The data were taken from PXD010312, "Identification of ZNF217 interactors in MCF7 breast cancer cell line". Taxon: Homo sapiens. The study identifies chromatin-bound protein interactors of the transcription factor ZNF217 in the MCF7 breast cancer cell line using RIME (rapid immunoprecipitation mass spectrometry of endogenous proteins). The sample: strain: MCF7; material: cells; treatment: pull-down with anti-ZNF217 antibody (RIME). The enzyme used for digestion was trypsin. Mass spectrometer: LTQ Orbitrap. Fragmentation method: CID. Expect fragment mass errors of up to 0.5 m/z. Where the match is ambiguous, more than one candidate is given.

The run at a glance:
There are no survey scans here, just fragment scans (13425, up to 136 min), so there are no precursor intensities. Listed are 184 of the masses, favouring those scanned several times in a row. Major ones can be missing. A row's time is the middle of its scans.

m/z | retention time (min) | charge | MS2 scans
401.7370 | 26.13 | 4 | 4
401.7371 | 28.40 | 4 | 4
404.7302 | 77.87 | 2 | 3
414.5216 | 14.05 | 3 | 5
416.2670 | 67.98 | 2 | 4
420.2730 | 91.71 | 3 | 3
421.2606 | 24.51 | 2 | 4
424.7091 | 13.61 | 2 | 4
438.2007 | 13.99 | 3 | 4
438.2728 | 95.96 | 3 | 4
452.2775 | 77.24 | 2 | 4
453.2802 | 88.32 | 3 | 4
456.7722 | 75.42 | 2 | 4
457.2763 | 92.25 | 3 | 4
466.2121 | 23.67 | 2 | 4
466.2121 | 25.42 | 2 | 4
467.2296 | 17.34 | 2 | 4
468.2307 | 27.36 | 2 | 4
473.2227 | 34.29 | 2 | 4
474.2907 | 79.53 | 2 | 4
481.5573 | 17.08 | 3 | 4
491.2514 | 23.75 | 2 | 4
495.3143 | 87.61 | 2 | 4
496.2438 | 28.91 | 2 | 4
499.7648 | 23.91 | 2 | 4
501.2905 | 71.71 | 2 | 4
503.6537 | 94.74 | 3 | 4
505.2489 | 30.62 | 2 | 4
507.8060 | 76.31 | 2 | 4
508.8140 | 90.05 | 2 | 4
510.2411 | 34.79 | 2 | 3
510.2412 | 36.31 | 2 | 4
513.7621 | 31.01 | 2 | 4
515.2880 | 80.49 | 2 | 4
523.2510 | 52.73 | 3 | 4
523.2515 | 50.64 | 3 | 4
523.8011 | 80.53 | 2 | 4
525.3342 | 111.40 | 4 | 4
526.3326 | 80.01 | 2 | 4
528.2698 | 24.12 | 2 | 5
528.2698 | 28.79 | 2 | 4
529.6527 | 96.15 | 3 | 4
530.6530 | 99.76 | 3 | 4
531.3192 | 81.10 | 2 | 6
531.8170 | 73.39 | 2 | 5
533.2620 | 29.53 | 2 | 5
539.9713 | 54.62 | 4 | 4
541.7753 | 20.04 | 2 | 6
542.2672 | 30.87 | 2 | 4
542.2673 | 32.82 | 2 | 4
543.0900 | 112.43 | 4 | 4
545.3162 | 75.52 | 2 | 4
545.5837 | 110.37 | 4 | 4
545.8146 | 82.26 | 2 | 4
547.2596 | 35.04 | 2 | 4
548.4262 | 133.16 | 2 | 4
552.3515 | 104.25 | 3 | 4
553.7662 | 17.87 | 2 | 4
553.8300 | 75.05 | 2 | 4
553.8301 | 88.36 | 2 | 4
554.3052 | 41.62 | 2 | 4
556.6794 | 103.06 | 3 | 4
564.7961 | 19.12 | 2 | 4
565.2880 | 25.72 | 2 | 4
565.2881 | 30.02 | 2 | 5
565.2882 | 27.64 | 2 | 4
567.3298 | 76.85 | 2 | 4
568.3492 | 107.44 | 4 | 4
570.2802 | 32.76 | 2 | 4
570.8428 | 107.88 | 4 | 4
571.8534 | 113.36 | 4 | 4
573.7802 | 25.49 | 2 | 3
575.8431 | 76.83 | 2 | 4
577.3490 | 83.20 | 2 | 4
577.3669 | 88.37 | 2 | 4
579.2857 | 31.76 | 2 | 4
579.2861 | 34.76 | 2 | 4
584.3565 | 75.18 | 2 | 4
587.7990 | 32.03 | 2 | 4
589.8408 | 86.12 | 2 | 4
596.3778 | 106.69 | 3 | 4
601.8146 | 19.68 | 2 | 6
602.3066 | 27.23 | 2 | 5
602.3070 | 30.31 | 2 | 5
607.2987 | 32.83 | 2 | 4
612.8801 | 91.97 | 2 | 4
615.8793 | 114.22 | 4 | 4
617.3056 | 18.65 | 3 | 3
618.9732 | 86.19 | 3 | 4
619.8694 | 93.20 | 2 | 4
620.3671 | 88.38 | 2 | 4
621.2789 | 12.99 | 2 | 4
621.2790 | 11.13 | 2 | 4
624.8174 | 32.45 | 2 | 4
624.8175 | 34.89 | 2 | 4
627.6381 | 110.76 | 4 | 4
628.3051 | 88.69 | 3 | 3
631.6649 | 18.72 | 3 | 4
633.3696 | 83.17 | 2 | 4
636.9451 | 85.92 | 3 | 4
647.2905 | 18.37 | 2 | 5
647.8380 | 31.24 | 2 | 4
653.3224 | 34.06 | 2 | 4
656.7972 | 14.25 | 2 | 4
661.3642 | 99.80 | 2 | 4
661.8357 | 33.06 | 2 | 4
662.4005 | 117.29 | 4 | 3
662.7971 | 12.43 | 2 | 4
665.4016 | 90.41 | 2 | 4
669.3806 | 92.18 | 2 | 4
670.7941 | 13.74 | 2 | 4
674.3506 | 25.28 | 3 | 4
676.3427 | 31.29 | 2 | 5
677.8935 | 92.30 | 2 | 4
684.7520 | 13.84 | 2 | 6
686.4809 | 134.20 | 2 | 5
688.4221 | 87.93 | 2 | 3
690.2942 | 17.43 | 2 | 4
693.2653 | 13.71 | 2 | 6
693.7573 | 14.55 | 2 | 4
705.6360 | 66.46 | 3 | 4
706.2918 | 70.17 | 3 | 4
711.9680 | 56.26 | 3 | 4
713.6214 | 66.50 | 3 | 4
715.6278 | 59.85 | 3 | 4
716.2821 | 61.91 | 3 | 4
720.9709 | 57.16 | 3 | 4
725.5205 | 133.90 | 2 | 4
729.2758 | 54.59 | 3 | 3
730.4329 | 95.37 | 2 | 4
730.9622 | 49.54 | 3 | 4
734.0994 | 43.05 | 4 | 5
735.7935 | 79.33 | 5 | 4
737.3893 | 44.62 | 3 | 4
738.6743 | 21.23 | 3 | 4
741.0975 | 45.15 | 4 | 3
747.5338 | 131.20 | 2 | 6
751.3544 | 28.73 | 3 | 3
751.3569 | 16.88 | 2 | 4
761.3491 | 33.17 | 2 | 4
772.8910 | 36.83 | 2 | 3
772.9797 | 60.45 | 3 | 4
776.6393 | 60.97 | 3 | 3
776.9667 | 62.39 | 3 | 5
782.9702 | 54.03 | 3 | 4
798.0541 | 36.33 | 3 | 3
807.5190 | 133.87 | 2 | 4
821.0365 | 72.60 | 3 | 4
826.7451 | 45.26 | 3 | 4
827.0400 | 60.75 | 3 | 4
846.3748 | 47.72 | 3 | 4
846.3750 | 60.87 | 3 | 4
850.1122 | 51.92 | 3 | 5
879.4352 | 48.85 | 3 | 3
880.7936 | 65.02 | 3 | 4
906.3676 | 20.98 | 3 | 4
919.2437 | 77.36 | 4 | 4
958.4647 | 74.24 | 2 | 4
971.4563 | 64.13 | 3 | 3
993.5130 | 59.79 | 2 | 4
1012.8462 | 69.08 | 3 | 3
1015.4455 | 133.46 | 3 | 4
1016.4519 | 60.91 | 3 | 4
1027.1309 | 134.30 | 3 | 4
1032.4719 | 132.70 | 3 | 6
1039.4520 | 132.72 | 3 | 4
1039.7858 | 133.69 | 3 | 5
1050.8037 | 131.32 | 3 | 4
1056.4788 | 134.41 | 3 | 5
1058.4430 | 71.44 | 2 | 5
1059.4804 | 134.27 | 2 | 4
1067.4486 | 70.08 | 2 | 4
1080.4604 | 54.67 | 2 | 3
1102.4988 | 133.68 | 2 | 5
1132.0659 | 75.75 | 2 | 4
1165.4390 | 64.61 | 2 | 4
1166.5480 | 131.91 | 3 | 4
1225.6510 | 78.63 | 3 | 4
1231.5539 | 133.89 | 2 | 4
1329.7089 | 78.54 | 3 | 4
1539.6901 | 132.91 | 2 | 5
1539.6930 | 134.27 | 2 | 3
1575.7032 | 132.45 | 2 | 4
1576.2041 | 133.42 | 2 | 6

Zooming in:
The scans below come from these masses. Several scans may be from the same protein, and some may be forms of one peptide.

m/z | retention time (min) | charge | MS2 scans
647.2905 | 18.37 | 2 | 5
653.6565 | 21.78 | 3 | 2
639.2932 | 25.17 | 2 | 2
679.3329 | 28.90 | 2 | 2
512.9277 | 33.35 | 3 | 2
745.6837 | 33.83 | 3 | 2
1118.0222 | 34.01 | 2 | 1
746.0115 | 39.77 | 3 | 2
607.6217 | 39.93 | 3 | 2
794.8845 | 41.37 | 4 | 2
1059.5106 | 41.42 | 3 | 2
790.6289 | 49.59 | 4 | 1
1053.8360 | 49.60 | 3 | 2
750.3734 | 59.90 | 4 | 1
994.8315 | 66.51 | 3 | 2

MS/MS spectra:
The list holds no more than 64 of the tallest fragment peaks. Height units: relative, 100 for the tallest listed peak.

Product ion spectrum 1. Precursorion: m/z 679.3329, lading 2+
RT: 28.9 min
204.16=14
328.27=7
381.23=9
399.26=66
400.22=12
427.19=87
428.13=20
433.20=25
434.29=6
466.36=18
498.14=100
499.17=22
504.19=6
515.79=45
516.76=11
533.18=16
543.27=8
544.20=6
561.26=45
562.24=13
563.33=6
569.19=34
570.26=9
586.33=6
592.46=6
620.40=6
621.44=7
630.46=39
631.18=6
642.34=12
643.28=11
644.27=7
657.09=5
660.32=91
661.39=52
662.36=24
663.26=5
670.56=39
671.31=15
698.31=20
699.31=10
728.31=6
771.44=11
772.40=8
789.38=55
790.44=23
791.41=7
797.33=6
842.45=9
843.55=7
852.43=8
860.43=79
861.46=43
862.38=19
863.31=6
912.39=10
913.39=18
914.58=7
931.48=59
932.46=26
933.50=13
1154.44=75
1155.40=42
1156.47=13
Top candidate: [Gln->pyro-Glu]-QTDVAAEVKNDGK
Match confidence: very strong, 99%
Source protein: Zinc finger protein 217 (ZNF217, O75362)
Interpreted peaks:
y2 204.16
y4 433.20
y5 561.26
y6 660.32
y7 789.38
y8 860.43
y9 931.48
y9^2+ 466.36
y10^2+ 515.79
b3 328.27
b4 427.19
b5 498.14
b6 569.19
b7 698.31
b8 797.33
b11 1154.44
y5-H2O 543.27
y6-H2O 642.34
y7-H2O 771.44
y8-H2O 842.45
y9-H2O 913.39
precursor-H2O^2+ 670.56
precursor-NH3^2+ 671.31
b4 isotope 428.13
y4 isotope 434.29
b5 isotope 499.17
y5 isotope 562.24
b6 isotope 570.26
y6 isotope 661.39
b7 isotope 699.31
y7 isotope 790.44
y8 isotope 861.46
y9-H2O isotope 914.58
y9 isotope 932.46
b11 isotope 1155.40

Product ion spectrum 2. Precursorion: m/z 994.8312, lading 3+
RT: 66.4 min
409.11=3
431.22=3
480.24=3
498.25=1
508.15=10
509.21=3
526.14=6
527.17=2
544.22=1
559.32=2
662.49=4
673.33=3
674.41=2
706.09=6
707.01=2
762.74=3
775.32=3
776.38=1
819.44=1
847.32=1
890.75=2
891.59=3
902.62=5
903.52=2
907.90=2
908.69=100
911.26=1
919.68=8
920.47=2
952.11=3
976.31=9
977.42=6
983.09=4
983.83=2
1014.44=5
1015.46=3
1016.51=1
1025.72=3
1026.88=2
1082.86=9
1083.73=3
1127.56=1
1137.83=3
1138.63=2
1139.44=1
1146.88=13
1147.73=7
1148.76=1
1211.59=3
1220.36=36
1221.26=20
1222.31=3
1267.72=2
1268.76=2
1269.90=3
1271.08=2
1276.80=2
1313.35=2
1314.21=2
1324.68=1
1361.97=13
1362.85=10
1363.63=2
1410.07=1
Top candidate: EMPSVFQNVLGSAVLSPAHKDTQDFHK
Match confidence: very strong, 99%
Source protein: Zinc finger protein 217 (ZNF217, O75362)
Interpreted peaks:
y3 431.22
y6 775.32
y11^2+ 662.49
y12^2+ 706.09
y17^2+ 919.68
y18^2+ 976.31
y19^2+ 1025.72
y20^2+ 1082.86
y21^2+ 1146.88
y22^2+ 1220.36
y23^2+ 1269.90
y25^2+ 1361.97
y26^3+ 952.11
b19^2+ 983.09
b24^2+ 1276.80
b5-H2O 526.14
b6-H2O 673.33
b9-H2O 1014.44
b24-H2O^2+ 1267.72
b5-H2O isotope 527.17
y6 isotope 776.38

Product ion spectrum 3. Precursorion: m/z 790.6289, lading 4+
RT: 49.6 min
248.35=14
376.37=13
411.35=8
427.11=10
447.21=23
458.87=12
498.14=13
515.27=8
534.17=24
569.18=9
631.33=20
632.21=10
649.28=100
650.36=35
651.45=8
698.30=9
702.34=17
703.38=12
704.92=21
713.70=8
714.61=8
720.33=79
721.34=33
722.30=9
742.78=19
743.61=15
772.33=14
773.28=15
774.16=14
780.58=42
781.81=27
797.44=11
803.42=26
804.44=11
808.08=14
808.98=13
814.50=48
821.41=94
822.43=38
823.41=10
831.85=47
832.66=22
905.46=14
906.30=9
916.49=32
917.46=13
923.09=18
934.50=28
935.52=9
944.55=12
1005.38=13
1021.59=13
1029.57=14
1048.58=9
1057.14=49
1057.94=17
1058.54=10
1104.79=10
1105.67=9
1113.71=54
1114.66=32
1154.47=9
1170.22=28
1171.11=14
Relative to scan 1, the neutral mass is about 1801.84 Da heavier. Shared peaks include scan 1's b4, b5, b6, b7, b8 and b11.
Top candidate: [Gln->pyro-Glu]-QTDVAAEVKNDGKNQDTEDALLTADSAQTK
Match confidence: very strong, 99%
Source protein: Zinc finger protein 217 (ZNF217, O75362)
Interpreted peaks:
y4 447.21
y5 534.17
y6 649.28
y7 720.33
y8 821.41
y8^2+ 411.35
y9 934.50
b4 427.11
b5 498.14
b6 569.18
b7 698.30
b8 797.44
b11 1154.47
b19^2+ 1021.59
b20^2+ 1057.14
b21^2+ 1113.71
b22^2+ 1170.22
b22^3+ 780.58
y7-H2O 702.34
y9-H2O 916.49
y10-H2O 1029.57
y6 isotope 650.36
y7 isotope 721.34
y8 isotope 822.43
y9 isotope 935.52

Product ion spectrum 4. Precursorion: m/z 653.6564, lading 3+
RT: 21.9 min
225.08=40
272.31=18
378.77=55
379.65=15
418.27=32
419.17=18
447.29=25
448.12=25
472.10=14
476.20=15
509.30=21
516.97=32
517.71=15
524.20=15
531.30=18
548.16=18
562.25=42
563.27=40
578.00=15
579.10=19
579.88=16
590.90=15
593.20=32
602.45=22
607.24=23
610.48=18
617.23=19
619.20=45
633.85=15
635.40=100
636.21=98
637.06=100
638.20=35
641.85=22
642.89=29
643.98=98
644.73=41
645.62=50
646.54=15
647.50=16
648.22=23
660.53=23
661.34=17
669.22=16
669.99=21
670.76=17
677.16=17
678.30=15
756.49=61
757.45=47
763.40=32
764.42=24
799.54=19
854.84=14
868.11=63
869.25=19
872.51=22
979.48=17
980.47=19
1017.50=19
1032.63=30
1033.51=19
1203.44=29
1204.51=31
Top candidate: HSHGEAPSVDADPKLPSSK
Match confidence: very strong, 99%
Source protein: Zinc finger protein 217 (ZNF217, O75362)
Interpreted peaks:
y4 418.27
y5 531.30
y7 756.49
y7^2+ 378.77
y9^2+ 472.10
y16^2+ 799.54
y17^2+ 868.11
b2 225.08
b5 548.16
b6 619.20
b10 1017.50
b10^2+ 509.30
b12 1203.44
b12^2+ 602.45
b12-H2O^2+ 593.20
b13-H2O^2+ 641.85
y11^2+ or y17^3+ 579.10

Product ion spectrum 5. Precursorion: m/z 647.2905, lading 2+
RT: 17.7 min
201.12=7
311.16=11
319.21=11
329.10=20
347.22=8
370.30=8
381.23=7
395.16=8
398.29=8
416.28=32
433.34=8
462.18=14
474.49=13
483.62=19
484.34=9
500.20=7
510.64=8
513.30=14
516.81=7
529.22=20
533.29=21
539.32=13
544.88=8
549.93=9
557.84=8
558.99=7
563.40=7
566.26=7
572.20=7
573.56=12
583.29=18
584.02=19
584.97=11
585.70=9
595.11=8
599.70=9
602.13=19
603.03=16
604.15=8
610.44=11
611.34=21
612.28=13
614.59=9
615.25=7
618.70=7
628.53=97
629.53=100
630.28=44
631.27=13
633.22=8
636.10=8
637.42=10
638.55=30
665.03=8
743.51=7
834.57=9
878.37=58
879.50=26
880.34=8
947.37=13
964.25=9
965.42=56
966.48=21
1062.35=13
Top candidate: AGAESPTM[Oxidation]SVDGR
Match confidence: very strong, 98%
Source protein: Zinc finger protein 217 (ZNF217, O75362)
Interpreted peaks:
y3 347.22
y5 533.29
y8 878.37
y9 965.42
y11^2+ 583.29
b4 329.10
b5 416.28
b6 513.30
b10 947.37
b11 1062.35
b4-H2O 311.16
precursor-H2O^2+ 638.55
y8 isotope 879.50
y9 isotope 966.48

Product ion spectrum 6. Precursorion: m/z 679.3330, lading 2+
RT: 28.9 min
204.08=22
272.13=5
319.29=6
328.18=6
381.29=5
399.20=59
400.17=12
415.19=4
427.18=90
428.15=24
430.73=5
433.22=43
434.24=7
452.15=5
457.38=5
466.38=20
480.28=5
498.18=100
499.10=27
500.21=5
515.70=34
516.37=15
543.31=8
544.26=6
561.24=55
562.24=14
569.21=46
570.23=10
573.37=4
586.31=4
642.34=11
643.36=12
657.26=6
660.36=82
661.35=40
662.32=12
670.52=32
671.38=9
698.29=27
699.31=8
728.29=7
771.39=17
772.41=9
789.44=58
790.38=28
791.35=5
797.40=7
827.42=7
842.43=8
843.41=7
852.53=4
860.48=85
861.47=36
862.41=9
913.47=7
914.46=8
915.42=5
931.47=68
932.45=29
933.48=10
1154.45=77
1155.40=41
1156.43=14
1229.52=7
Same precursor as scan 1 and at about the same time. The peaks in common include scan 1's y4, y5, y6, y7, y8, y9, y9^2+ and y10^2+.
Top candidate: [Gln->pyro-Glu]-QTDVAAEVKNDGK
Match confidence: very strong, 99%
Source protein: Zinc finger protein 217 (ZNF217, O75362)
Interpreted peaks:
y2 204.08
y3 319.29
y4 433.22
y5 561.24
y6 660.36
y7 789.44
y8 860.48
y8^2+ 430.73
y9 931.47
y9^2+ 466.38
y10^2+ 515.70
y11^2+ 573.37
b3 328.18
b4 427.18
b5 498.18
b6 569.21
b7 698.29
b8 797.40
b11 1154.45
y4-H2O 415.19
y5-H2O 543.31
y6-H2O 642.34
y6-NH3 643.36
y7-H2O 771.39
y8-H2O 842.43
y9-H2O 913.47
y9-NH3 914.46
y9-H2O^2+ 457.38
y12-NH3 1229.52
b5-H2O 480.28
a4 399.20
precursor-H2O^2+ 670.52
b4 isotope 428.15
y4 isotope 434.24
b5 isotope 499.10
y5 isotope 562.24
b6 isotope 570.23
y6 isotope 661.35
b7 isotope 699.31
y7 isotope 790.38
y8 isotope 861.47
y9-NH3 isotope 915.42
y9 isotope 932.45
b11 isotope 1155.40

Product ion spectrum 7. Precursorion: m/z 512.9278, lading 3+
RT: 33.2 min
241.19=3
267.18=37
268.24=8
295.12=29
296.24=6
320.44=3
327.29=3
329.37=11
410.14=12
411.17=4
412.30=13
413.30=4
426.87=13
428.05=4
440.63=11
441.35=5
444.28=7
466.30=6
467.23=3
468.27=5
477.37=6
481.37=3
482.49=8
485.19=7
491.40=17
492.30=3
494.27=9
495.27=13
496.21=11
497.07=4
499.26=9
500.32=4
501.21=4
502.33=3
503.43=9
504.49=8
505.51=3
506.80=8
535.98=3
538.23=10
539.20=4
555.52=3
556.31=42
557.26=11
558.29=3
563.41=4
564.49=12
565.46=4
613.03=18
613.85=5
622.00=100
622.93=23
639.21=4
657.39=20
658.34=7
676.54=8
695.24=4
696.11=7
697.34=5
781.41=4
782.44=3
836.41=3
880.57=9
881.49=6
Top candidate: FFDGAKDVTGSPPAK
Match confidence: very strong, 99%
Source protein: Zinc finger protein 217 (ZNF217, O75362)
Interpreted peaks:
y4 412.30
y5 499.26
y6 556.31
y7 657.39
y7^2+ 329.37
y11^2+ 535.98
y12^2+ 564.49
y13^2+ 622.00
b2 295.12
b3 410.14
b5 538.23
b7 781.41
b8 880.57
b8^2+ 440.63
b11^2+ 563.41
y13-H2O^2+ 613.03
a2 267.18
b9^2+ or y10-H2O^2+ 491.40
b3 isotope 411.17
y4 isotope 413.30
b5 isotope 539.20
y6 isotope 557.26
y7 isotope 658.34
b8 isotope 881.49

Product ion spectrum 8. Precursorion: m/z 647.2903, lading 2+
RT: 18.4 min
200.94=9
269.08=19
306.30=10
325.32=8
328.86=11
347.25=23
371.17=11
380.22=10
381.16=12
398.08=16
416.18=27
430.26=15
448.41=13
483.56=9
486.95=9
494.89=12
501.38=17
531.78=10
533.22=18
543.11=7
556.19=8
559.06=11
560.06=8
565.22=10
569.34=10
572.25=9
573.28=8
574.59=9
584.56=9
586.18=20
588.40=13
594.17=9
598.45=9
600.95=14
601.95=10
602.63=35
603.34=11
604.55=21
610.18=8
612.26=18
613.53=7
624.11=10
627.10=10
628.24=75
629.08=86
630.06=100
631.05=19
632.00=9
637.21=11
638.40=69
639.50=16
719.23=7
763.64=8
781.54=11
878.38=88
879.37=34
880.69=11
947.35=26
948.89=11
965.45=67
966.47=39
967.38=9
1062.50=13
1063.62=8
Same precursor as scan 5. The peaks in common include scan 5's b5, b10, b11, y3, y5, y8 and y9.
Top candidate: AGAESPTM[Oxidation]SVDGR
Match confidence: very strong, 99%
Source protein: Zinc finger protein 217 (ZNF217, O75362)
Interpreted peaks:
y3 347.25
y5 533.22
y8 878.38
y9 965.45
b5 416.18
b10 947.35
b11 1062.50
b5-H2O 398.08
precursor-H2O^2+ 638.40
y8 isotope 879.37
y9 isotope 966.47
b11 isotope 1063.62

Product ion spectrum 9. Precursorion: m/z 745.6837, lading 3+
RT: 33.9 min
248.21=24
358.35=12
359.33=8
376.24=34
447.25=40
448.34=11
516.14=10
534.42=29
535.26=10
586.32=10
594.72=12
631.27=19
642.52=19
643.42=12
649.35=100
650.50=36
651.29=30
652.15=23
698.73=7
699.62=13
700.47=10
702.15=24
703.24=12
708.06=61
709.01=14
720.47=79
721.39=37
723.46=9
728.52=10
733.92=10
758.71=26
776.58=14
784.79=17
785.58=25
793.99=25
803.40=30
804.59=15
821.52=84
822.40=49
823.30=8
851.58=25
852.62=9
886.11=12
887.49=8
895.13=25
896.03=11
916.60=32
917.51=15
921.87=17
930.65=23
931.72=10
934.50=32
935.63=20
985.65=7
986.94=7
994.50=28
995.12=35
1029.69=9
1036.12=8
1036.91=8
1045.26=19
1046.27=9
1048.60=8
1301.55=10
Compared with scan 3, the neutral mass is about 924.46 Da lighter. Recurring here: that scan's y4, y5, y6, y7, y8 and y9. Shifted by that mass, divided by the ion's charge: scan 3's b20^2+ to 594.72 (b11^2+ here), b22^2+ to 708.06 (b13^2+ here).
Top candidate: NDGKNQDTEDALLTADSAQTK
Match confidence: very strong, 99%
Source protein: Zinc finger protein 217 (ZNF217, O75362)
Interpreted peaks:
y2 248.21
y3 376.24
y4 447.25
y5 534.42
y6 649.35
y7 720.47
y8 821.52
y9 934.50
b11^2+ 594.72
b12 1301.55
b13^2+ 708.06
b14^2+ 758.71
b15^2+ 793.99
b16^2+ 851.58
b17^2+ 895.13
b18^2+ 930.65
b20^2+ 1045.26
y8-H2O 803.40
y14-H2O^2+ 723.46
b12-H2O^2+ 642.52
b13-H2O^2+ 698.73
b17-H2O^2+ 886.11
b19-H2O^2+ 985.65
b20-H2O^2+ 1036.12
b19^2+ or y19-H2O^2+ 994.50
y4 isotope 448.34
y5 isotope 535.26
y6 isotope 650.50
y7 isotope 721.39
y8-H2O isotope 804.59
y8 isotope 822.40
y9 isotope 935.63

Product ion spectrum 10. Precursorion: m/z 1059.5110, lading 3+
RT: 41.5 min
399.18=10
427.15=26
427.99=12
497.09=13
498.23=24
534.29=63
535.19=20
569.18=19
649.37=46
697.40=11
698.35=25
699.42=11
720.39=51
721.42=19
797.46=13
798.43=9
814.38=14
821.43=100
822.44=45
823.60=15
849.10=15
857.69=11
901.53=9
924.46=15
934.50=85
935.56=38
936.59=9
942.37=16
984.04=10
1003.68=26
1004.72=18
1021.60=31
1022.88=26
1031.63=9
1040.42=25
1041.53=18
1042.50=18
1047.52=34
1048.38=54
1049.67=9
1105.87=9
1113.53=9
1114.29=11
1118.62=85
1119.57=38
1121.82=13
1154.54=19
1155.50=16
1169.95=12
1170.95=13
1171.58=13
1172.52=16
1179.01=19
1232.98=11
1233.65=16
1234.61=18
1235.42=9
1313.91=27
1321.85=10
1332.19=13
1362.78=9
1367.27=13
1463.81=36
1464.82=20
Compared with scan 3, the neutral mass is about 17.02 Da heavier. Shared peaks include that scan's y5, y6, y7, y8 and y9. Shifted by that mass: that scan's b8 to 814.38, b11 to 1171.58.
Top candidate: QTDVAAEVKNDGKNQDTEDALLTADSAQTK
Match confidence: very strong, 99%
Source protein: Zinc finger protein 217 (ZNF217, O75362)
Interpreted peaks:
y5 534.29
y6 649.37
y7 720.39
y8 821.43
y9 934.50
y10 1047.52
y11 1118.62
y12 1233.65
y13 1362.78
y14 1463.81
y19^2+ 1003.68
y26^2+ 1367.27
b8 814.38
b9 942.37
b11 1171.58
b16^2+ 857.69
b5-NH3 498.23
b7-H2O 697.40
b7-NH3 698.35
b9-H2O 924.46
b11-NH3 1154.54
y5 isotope 535.19
b7-NH3 isotope 699.42
y7 isotope 721.42
y8 isotope 822.44
y9 isotope 935.56
y11 isotope 1119.57
b11-NH3 isotope 1155.50
y14 isotope 1464.82

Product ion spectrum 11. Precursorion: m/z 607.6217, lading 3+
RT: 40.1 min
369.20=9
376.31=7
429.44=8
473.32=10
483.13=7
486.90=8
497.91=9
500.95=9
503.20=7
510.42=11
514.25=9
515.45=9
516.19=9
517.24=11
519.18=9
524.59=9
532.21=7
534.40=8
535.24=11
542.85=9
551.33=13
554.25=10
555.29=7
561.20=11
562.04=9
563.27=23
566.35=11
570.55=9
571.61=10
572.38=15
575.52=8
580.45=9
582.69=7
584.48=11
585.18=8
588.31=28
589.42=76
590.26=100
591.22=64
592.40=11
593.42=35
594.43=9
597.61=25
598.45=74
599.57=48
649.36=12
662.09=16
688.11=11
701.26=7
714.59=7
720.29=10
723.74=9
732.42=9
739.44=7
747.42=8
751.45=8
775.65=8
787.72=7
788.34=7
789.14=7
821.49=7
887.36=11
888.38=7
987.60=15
Against scan 9, the neutral mass is about 414.19 Da lighter. Recurring here: that scan's y3, y5, y6, y7 and y8. Shifted by that mass, divided by the ion's charge: scan 9's b12 to 887.36 (b8 here), b13^2+ to 500.95 (b9^2+ here), b17^2+ to 688.11 (b13^2+ here).
Top candidate: NQDTEDALLTADSAQTK
Match confidence: strong, 90%
Source protein: Zinc finger protein 217 (ZNF217, O75362)
Interpreted peaks:
y3 376.31
y5 534.40
y6 649.36
y7 720.29
y8 821.49
y10^2+ 524.59
y14^2+ 732.42
b5 588.31
b8 887.36
b9^2+ 500.95
b13^2+ 688.11
y5-NH3 517.24
b8 isotope 888.38

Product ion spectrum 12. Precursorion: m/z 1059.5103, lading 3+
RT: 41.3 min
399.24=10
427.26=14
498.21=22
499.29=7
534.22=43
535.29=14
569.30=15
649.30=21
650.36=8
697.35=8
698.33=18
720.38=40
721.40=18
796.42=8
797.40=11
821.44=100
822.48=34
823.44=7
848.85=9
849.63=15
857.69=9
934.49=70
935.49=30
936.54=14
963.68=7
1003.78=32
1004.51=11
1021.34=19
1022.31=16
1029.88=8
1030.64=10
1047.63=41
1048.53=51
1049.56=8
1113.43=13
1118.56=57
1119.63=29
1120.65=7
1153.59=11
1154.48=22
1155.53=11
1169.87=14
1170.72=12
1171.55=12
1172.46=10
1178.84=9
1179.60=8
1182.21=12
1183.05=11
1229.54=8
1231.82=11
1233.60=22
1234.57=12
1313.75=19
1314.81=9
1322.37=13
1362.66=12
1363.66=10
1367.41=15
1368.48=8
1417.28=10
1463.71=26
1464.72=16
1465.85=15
The same precursor as scan 10 and at about the same time. The peaks in common include that scan's y9, y10, y11, y12, y13, y14, y19^2+ and y26^2+.
Top candidate: QTDVAAEVKNDGKNQDTEDALLTADSAQTK
Match confidence: very strong, 99%
Source protein: Zinc finger protein 217 (ZNF217, O75362)
Interpreted peaks:
y5 534.22
y6 649.30
y7 720.38
y8 821.44
y9 934.49
y10 1047.63
y11 1118.56
y12 1233.60
y13 1362.66
y14 1463.71
y19^2+ 1003.78
y22^2+ 1182.21
y23^2+ 1231.82
y26^2+ 1367.41
b11 1171.55
b16^2+ 857.69
b19^2+ 1029.88
b22^2+ 1178.84
b23^2+ 1229.54
b25^2+ 1322.37
b4-NH3 427.26
b5-NH3 498.21
b6-NH3 569.30
b7-H2O 697.35
b7-NH3 698.33
b8-H2O 796.42
b8-NH3 797.40
b11-H2O 1153.59
b11-NH3 1154.48
b18-H2O^2+ 963.68
b5-NH3 isotope 499.29
y5 isotope 535.29
y6 isotope 650.36
y7 isotope 721.40
y8 isotope 822.48
y9 isotope 935.49
y11 isotope 1119.63
b11-NH3 isotope 1155.53
b11 isotope 1172.46
y12 isotope 1234.57
y13 isotope 1363.66
y14 isotope 1464.72

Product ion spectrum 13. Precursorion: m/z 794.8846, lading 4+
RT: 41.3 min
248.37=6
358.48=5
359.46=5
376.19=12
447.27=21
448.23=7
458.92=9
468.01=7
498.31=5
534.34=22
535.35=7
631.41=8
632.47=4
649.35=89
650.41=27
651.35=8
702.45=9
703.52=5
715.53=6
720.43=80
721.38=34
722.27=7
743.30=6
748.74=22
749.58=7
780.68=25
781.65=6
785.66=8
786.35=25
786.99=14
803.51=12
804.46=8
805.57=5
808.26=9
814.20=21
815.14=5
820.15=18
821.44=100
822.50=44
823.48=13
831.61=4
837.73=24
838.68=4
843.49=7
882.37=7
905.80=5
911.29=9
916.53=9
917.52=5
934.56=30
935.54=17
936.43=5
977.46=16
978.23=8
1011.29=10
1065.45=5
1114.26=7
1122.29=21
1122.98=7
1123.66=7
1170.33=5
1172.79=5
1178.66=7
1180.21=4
The same neutral mass as scan 12, in a different charge state and at about the same time. Recurring here: scan 12's b22^2+, y5, y6, y7, y8 and y9.
Top candidate: QTDVAAEVKNDGKNQDTEDALLTADSAQTK
Match confidence: strong, 90%
Source protein: Zinc finger protein 217 (ZNF217, O75362)
Interpreted peaks:
y3 376.19
y4 447.27
y5 534.34
y6 649.35
y7 720.43
y8 821.44
y9 934.56
b20^2+ 1065.45
b21^2+ 1122.29
b21^3+ 748.74
b22^2+ 1178.66
b23^3+ 820.15
y6-H2O 631.41
y8-H2O 803.51
y9-H2O 916.53
b5-NH3 498.31
b22^3+ or a8 786.35
b28^3+ or y28-H2O^3+ 977.46
y4 isotope 448.23
y5 isotope 535.35
y6 isotope 650.41
y7 isotope 721.38
y8-H2O isotope 804.46
y8 isotope 822.50
y9 isotope 935.54

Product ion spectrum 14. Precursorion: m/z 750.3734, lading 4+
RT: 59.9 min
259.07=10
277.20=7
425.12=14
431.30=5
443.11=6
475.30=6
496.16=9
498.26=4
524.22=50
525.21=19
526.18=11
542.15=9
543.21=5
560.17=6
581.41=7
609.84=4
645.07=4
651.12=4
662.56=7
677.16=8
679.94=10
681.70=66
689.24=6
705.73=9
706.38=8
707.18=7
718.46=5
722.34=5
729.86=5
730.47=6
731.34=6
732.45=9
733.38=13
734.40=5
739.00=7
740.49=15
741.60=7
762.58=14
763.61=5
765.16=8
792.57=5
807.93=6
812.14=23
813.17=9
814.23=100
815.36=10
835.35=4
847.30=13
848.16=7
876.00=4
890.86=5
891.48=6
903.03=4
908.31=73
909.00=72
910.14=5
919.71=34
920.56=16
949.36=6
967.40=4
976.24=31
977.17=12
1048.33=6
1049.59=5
Compared with scan 2, the neutral mass is about 15.99 Da heavier. Recurring here: scan 2's y3, y12^2+, y17^2+ and y18^2+.
Top candidate: EM[Oxidation]PSVFQNVLGSAVLSPAHKDTQDFHK
Match confidence: very strong, 98%
Source protein: Zinc finger protein 217 (ZNF217, O75362)
Interpreted peaks:
y3 431.30
y12^2+ 705.73
y13^2+ 762.58
y14^2+ 812.14
y15^2+ 847.30
y17^2+ 919.71
y18^2+ 976.24
y22^3+ 814.23
y25^3+ 908.31
b2 277.20
b5 560.17
b7 835.35
b8 949.36
b9 1048.33
b2-H2O 259.07
b5-H2O 542.15
b13-H2O^2+ 679.94

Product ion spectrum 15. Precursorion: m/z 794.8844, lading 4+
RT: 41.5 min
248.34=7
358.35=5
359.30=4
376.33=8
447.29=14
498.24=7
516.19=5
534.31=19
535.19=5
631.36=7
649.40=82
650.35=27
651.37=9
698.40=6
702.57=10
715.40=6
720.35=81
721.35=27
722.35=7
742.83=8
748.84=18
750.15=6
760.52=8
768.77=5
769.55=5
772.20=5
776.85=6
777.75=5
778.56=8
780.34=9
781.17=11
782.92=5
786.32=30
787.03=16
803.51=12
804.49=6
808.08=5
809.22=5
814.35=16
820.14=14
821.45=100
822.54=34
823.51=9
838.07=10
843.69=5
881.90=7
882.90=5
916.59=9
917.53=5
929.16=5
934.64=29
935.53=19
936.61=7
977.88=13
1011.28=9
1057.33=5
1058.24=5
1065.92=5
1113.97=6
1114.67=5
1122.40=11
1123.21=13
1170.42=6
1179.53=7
Same neutral mass as scan 12, at another charge and at about the same time. The peaks in common include scan 12's y5, y6, y7 and y8.
Top candidate: QTDVAAEVKNDGKNQDTEDALLTADSAQTK
Match confidence: strong, 90%
Source protein: Zinc finger protein 217 (ZNF217, O75362)
Interpreted peaks:
y3 376.33
y4 447.29
y5 534.31
y6 649.40
y7 720.35
y8 821.45
b7 715.40
b8 814.35
b21^2+ 1122.40
b23^3+ 820.14
y6-H2O 631.36
y8-H2O 803.51
y9-H2O 916.59
b5-NH3 498.24
b7-NH3 698.40
y9 or b27^3+ 934.64
y5 isotope 535.19
y6 isotope 650.35
y7 isotope 721.35
y8 isotope 822.54

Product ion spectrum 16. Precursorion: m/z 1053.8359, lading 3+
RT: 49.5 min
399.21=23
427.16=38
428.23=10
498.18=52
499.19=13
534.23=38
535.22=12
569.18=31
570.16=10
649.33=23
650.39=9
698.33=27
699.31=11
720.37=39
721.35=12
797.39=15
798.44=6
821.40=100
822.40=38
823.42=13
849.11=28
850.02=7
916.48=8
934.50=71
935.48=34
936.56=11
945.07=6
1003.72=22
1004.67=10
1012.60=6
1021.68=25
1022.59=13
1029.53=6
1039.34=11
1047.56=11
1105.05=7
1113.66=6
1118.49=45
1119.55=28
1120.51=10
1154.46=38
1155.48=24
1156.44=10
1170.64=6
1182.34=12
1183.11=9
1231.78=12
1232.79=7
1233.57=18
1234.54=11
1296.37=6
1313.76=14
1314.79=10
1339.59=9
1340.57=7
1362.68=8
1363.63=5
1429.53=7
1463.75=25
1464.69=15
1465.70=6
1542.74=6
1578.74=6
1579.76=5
The same neutral mass as scan 3, at another charge and at about the same time. The peaks in common include scan 3's b11, b19^2+, b21^2+, y5, y6, y7, y8 and y9.
Top candidate: [Gln->pyro-Glu]-QTDVAAEVKNDGKNQDTEDALLTADSAQTK
Match confidence: very strong, 99%
Source protein: Zinc finger protein 217 (ZNF217, O75362)
Interpreted peaks:
y5 534.23
y6 649.33
y7 720.37
y8 821.40
y9 934.50
y10 1047.56
y11 1118.49
y12 1233.57
y13 1362.68
y14 1463.75
y15 1578.74
y19^2+ 1003.72
y22^2+ 1182.34
y23^2+ 1231.78
y24^2+ 1296.37
y27^3+ 945.07
b4 427.16
b5 498.18
b6 569.18
b7 698.33
b8 797.39
b11 1154.46
b13 1339.59
b16^2+ 849.11
b19^2+ 1021.68
b21^2+ 1113.66
b25^2+ 1313.76
y9-H2O 916.48
y10-H2O 1029.53
b19-H2O^2+ 1012.60
a4 or b8^2+ 399.21
b4 isotope 428.23
b5 isotope 499.19
y5 isotope 535.22
b6 isotope 570.16
y6 isotope 650.39
b7 isotope 699.31
y7 isotope 721.35
b8 isotope 798.44
y8 isotope 822.40
y9 isotope 935.48
y11 isotope 1119.55
b11 isotope 1155.48
y12 isotope 1234.54
b13 isotope 1340.57
y13 isotope 1363.63
y14 isotope 1464.69
y15 isotope 1579.76

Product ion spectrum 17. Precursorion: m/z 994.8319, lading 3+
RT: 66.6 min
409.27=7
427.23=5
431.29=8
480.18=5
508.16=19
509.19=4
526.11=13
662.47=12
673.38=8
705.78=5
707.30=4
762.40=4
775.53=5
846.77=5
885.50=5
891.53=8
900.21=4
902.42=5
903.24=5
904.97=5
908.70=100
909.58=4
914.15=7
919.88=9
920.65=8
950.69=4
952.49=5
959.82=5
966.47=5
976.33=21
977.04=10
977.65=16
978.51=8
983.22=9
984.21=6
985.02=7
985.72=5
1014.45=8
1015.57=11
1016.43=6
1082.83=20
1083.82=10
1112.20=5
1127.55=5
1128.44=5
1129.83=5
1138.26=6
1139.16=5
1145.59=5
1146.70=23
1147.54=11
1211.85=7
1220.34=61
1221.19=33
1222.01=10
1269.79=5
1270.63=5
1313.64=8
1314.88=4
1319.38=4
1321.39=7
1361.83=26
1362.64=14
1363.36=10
The same precursor as scan 2 and at about the same time. The peaks in common include scan 2's y6, y11^2+, y17^2+, y18^2+, y20^2+, y22^2+, y23^2+ and y25^2+.
Top candidate: EMPSVFQNVLGSAVLSPAHKDTQDFHK
Match confidence: very strong, 99%
Source protein: Zinc finger protein 217 (ZNF217, O75362)
Interpreted peaks:
y3 431.29
y6 775.53
y11^2+ 662.47
y13^2+ 762.40
y17^2+ 919.88
y18^2+ 976.33
y20^2+ 1082.83
y22^2+ 1220.34
y23^2+ 1269.79
y24^2+ 1313.64
y25^2+ 1361.83
b10 1145.59
b19^2+ 983.22
b4-H2O 427.23
b5-H2O 526.11
b6-H2O 673.38
b9-H2O 1014.45
b9-NH3 1015.57
b10-H2O 1127.55
b9-NH3 isotope 1016.43

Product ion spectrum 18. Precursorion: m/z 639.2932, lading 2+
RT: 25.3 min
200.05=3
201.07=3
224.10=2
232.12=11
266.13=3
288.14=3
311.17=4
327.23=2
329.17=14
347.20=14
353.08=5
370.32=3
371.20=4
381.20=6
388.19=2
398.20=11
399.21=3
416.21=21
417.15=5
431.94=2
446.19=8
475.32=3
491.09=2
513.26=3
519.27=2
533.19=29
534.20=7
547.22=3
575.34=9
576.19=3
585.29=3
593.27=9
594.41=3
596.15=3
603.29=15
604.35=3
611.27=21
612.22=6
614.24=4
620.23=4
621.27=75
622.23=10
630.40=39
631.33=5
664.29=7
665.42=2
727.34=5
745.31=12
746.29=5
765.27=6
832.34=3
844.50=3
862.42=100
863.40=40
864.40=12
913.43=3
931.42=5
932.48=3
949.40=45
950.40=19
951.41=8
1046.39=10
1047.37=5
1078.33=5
Relative to scan 8, the neutral mass is about 15.99 Da lighter. Recurring here: that scan's b5, y3 and y5. Shifted by that mass: that scan's b11 to 1046.39, y8 to 862.42, y9 to 949.40.
Top candidate: AGAESPTMSVDGR
Match confidence: very strong, 99%
Source protein: Zinc finger protein 217 (ZNF217, O75362)
Interpreted peaks:
y2 232.12
y3 347.20
y4 446.19
y5 533.19
y6 664.29
y7 765.27
y8 862.42
y9 949.40
y9^2+ 475.32
y11^2+ 575.34
b3 200.05
b4 329.17
b5 416.21
b6 513.26
b7 614.24
b8 745.31
b9 832.34
b11 1046.39
b4-H2O 311.17
b5-H2O 398.20
b8-H2O 727.34
b10-H2O 913.43
a5 388.19
precursor-H2O^2+ 630.40
b5-H2O isotope 399.21
b5 isotope 417.15
y5 isotope 534.20
y6 isotope 665.42
b8 isotope 746.29
y8 isotope 863.40
y9 isotope 950.40
b11 isotope 1047.37

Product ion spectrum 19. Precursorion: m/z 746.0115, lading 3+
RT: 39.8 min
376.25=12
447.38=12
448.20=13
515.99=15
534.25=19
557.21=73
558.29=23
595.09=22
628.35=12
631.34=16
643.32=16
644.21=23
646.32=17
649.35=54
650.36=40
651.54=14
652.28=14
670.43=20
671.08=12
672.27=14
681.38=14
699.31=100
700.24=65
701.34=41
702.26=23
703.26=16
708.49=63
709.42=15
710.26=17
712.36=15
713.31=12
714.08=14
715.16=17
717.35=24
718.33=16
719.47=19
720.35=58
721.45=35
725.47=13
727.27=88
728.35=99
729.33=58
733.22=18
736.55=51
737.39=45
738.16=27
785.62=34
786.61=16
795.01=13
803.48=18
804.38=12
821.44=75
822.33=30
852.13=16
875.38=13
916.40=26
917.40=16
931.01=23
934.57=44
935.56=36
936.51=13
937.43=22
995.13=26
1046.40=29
Top candidate: N[Deamidated]DGKNQDTEDALLTADSAQTK
Match confidence: weak, 45%
Competing matches: NDGKN[Deamidated]QDTEDALLTADSAQTK [very weak, 35%]; NDGKNQ[Deamidated]DTEDALLTADSAQTK [very weak, 10%]
Source protein: Zinc finger protein 217 (ZNF217, O75362)
Interpreted peaks under the best match:
y3 376.25
y4 447.38
y5 534.25
y6 649.35
y7 720.35
y8 821.44
y9 934.57
b13^2+ 708.49
b16^2+ 852.13
b18^2+ 931.01
y6-H2O 631.34
y7 isotope 721.45
y8 isotope 822.33

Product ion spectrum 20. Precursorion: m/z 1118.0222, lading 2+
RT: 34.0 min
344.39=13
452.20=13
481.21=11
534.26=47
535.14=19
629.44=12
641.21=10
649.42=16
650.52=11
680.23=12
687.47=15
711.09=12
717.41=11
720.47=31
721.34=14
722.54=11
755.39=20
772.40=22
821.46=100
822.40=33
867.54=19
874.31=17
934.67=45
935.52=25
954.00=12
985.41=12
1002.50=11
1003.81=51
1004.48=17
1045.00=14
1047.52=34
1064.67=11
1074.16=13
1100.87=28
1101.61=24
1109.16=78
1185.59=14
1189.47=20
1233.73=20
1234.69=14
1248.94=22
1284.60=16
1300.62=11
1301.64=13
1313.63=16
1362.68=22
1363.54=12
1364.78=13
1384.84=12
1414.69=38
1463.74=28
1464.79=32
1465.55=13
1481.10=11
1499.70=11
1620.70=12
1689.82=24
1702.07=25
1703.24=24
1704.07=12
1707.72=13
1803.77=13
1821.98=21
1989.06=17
The same neutral mass as scan 9, in a different charge state and at about the same time. The peaks in common include that scan's b12, b20^2+, y5, y6, y7, y8 and y9.
Top candidate: NDGKNQDTEDALLTADSAQTK
Match confidence: very strong, 99%
Source protein: Zinc finger protein 217 (ZNF217, O75362)
Interpreted peaks:
y5 534.26
y6 649.42
y7 720.47
y8 821.46
y9 934.67
y10 1047.52
y12 1233.73
y13 1362.68
y14 1463.74
y19^2+ 1003.81
b7 772.40
b9 1002.50
b12 1301.64
b13 1414.69
b20^2+ 1045.00
y11-NH3 1101.61
y16-NH3 1689.82
y19-NH3 1989.06
b7-NH3 755.39
b9-NH3 985.41
b12-NH3 1284.60
a6 629.44
precursor-H2O^2+ 1109.16
y5 isotope 535.14
y7 isotope 721.34
y8 isotope 822.40
y9 isotope 935.52
y12 isotope 1234.69
y13 isotope 1363.54
y14 isotope 1464.79

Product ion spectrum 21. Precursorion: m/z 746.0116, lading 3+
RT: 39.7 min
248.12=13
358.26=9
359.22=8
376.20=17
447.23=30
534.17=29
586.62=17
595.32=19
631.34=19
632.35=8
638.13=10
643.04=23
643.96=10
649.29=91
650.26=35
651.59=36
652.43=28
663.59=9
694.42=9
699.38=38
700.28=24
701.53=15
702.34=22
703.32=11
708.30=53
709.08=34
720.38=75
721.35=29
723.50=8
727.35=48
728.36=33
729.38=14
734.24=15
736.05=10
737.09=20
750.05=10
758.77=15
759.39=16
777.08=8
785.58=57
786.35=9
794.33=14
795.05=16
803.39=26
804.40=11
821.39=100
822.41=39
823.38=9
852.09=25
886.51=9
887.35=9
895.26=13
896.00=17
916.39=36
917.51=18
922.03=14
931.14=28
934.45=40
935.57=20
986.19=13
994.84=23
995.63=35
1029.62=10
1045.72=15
Against scan 20, the neutral mass is about 0.98 Da heavier. Recurring here: that scan's y5, y6, y7, y8 and y9.
Top candidate: N[Deamidated]DGKNQDTEDALLTADSAQTK
Match confidence: weak, 60%
Competing matches: NDGKN[Deamidated]QDTEDALLTADSAQTK [very weak, 25%]; NDGKNQ[Deamidated]DTEDALLTADSAQTK [very weak, 5%]
Source protein: Zinc finger protein 217 (ZNF217, O75362)
Interpreted peaks under the best match:
y2 248.12
y3 376.20
y4 447.23
y5 534.17
y6 649.29
y7 720.38
y8 821.39
y9 934.45
b11^2+ 595.32
b12^2+ 651.59
b13^2+ 708.30
b14^2+ 758.77
b15^2+ 794.33
b16^2+ 852.09
b18^2+ 931.14
b20^2+ 1045.72
y7-H2O 702.34
y8-H2O 803.39
b13-H2O^2+ 699.38
b15-H2O^2+ 785.58
b17-H2O^2+ 886.51
b18-H2O^2+ 922.03
y6 isotope 650.26
y7 isotope 721.35
y8-H2O isotope 804.40
y8 isotope 822.41
y9 isotope 935.57

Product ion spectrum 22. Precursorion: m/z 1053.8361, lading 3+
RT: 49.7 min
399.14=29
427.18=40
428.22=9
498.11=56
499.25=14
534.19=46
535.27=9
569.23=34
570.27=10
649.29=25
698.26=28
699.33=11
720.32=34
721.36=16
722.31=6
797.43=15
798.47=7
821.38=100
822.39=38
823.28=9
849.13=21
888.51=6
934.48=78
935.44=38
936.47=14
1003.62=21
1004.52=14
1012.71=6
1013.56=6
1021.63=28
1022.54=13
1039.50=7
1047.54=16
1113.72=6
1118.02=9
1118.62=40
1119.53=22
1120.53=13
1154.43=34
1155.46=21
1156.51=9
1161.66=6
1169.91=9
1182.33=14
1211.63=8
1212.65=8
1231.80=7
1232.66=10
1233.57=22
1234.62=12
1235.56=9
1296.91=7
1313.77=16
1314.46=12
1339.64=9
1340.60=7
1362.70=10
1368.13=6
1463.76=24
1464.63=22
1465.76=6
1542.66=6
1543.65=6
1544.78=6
The same neutral mass as scan 3, at another charge and at about the same time. The peaks in common include that scan's b19^2+, b21^2+, b22^2+, y5, y6, y7, y8 and y9.
Top candidate: [Gln->pyro-Glu]-QTDVAAEVKNDGKNQDTEDALLTADSAQTK
Match confidence: very strong, 99%
Source protein: Zinc finger protein 217 (ZNF217, O75362)
Interpreted peaks:
y5 534.19
y6 649.29
y7 720.32
y8 821.38
y9 934.48
y10 1047.54
y11 1118.62
y12 1233.57
y13 1362.70
y14 1463.76
y19^2+ 1003.62
y21^2+ 1118.02
y22^2+ 1182.33
y23^2+ 1231.80
b4 427.18
b5 498.11
b6 569.23
b7 698.26
b8 797.43
b10 1039.50
b11 1154.43
b13 1339.64
b16^2+ 849.13
b19^2+ 1021.63
b21^2+ 1113.72
b22^2+ 1169.91
b25^2+ 1313.77
a4 or b8^2+ 399.14
b4 isotope 428.22
b5 isotope 499.25
y5 isotope 535.27
b6 isotope 570.27
b7 isotope 699.33
y7 isotope 721.36
b8 isotope 798.47
y8 isotope 822.39
y9 isotope 935.44
y11 isotope 1119.53
b11 isotope 1155.46
y12 isotope 1234.62
b13 isotope 1340.60
y14 isotope 1464.63

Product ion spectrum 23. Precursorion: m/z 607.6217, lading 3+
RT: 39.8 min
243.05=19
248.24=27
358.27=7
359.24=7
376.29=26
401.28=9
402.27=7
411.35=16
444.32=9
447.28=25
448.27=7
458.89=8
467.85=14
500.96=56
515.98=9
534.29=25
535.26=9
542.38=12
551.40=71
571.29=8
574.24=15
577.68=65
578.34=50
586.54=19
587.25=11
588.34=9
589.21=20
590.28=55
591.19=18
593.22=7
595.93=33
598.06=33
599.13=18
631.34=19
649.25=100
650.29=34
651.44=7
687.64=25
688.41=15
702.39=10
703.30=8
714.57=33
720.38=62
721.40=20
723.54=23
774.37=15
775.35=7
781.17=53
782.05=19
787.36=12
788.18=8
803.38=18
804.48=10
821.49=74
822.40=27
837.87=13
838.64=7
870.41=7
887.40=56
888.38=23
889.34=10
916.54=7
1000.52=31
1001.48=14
The same precursor as scan 11 and at about the same time. Recurring here: that scan's b8, b9^2+, y3, y5, y6, y7 and y8.
Top candidate: NQDTEDALLTADSAQTK
Match confidence: very strong, 99%
Source protein: Zinc finger protein 217 (ZNF217, O75362)
Interpreted peaks:
y2 248.24
y3 376.29
y4 447.28
y5 534.29
y6 649.25
y7 720.38
y8 821.49
y8^2+ 411.35
y9^2+ 467.85
b2 243.05
b7 774.37
b8 887.40
b8^2+ 444.32
b9 1000.52
b9^2+ 500.96
b10^2+ 551.40
b15^2+ 787.36
b16^2+ 837.87
y3-NH3 359.24
y6-H2O 631.34
y7-H2O 702.39
y8-H2O 803.38
y9-H2O 916.54
y9-H2O^2+ 458.89
b5-NH3 571.29
b8-NH3 870.41
b10-H2O^2+ 542.38
b14-H2O^2+ 714.57
b14^2+ or y14-H2O^2+ 723.54
y4 isotope 448.27
y5 isotope 535.26
y6 isotope 650.29
y7 isotope 721.40
b7 isotope 775.35
y8-H2O isotope 804.48
y8 isotope 822.40
b8 isotope 888.38
b9 isotope 1001.48

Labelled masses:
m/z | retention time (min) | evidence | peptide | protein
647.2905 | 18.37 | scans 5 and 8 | AGAESPTM[Oxidation]SVDGR | ZNF217
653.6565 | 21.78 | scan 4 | HSHGEAPSVDADPKLPSSK | ZNF217
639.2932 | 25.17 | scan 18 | AGAESPTMSVDGR | ZNF217
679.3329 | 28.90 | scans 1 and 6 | [Gln->pyro-Glu]-QTDVAAEVKNDGK | ZNF217
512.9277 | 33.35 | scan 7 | FFDGAKDVTGSPPAK | ZNF217
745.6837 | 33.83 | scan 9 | NDGKNQDTEDALLTADSAQTK | ZNF217
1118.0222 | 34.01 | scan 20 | NDGKNQDTEDALLTADSAQTK | ZNF217
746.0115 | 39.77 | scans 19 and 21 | N[Deamidated]DGKNQDTEDALLTADSAQTK (site uncertain) | ZNF217
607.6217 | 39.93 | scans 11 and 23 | NQDTEDALLTADSAQTK | ZNF217
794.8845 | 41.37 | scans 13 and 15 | QTDVAAEVKNDGKNQDTEDALLTADSAQTK | ZNF217
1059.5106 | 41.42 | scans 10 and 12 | QTDVAAEVKNDGKNQDTEDALLTADSAQTK | ZNF217
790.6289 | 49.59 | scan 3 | [Gln->pyro-Glu]-QTDVAAEVKNDGKNQDTEDALLTADSAQTK | ZNF217
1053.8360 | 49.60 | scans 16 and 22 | [Gln->pyro-Glu]-QTDVAAEVKNDGKNQDTEDALLTADSAQTK | ZNF217
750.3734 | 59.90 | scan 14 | EM[Oxidation]PSVFQNVLGSAVLSPAHKDTQDFHK | ZNF217
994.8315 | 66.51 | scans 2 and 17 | EMPSVFQNVLGSAVLSPAHKDTQDFHK | ZNF217

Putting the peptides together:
- Scans 1, 2, 3, 4, 5, 6, 7, 8, 9, 10, 11, 12, 13, 14, 15, 16, 17, 18, 19, 20, 21, 22 and 23: 8 peptides of Zinc finger protein 217 (ZNF217, O75362). These scans cover residues 353-371, 403-415, 526-555, 560-574 and 578-604 of its 1048 residues.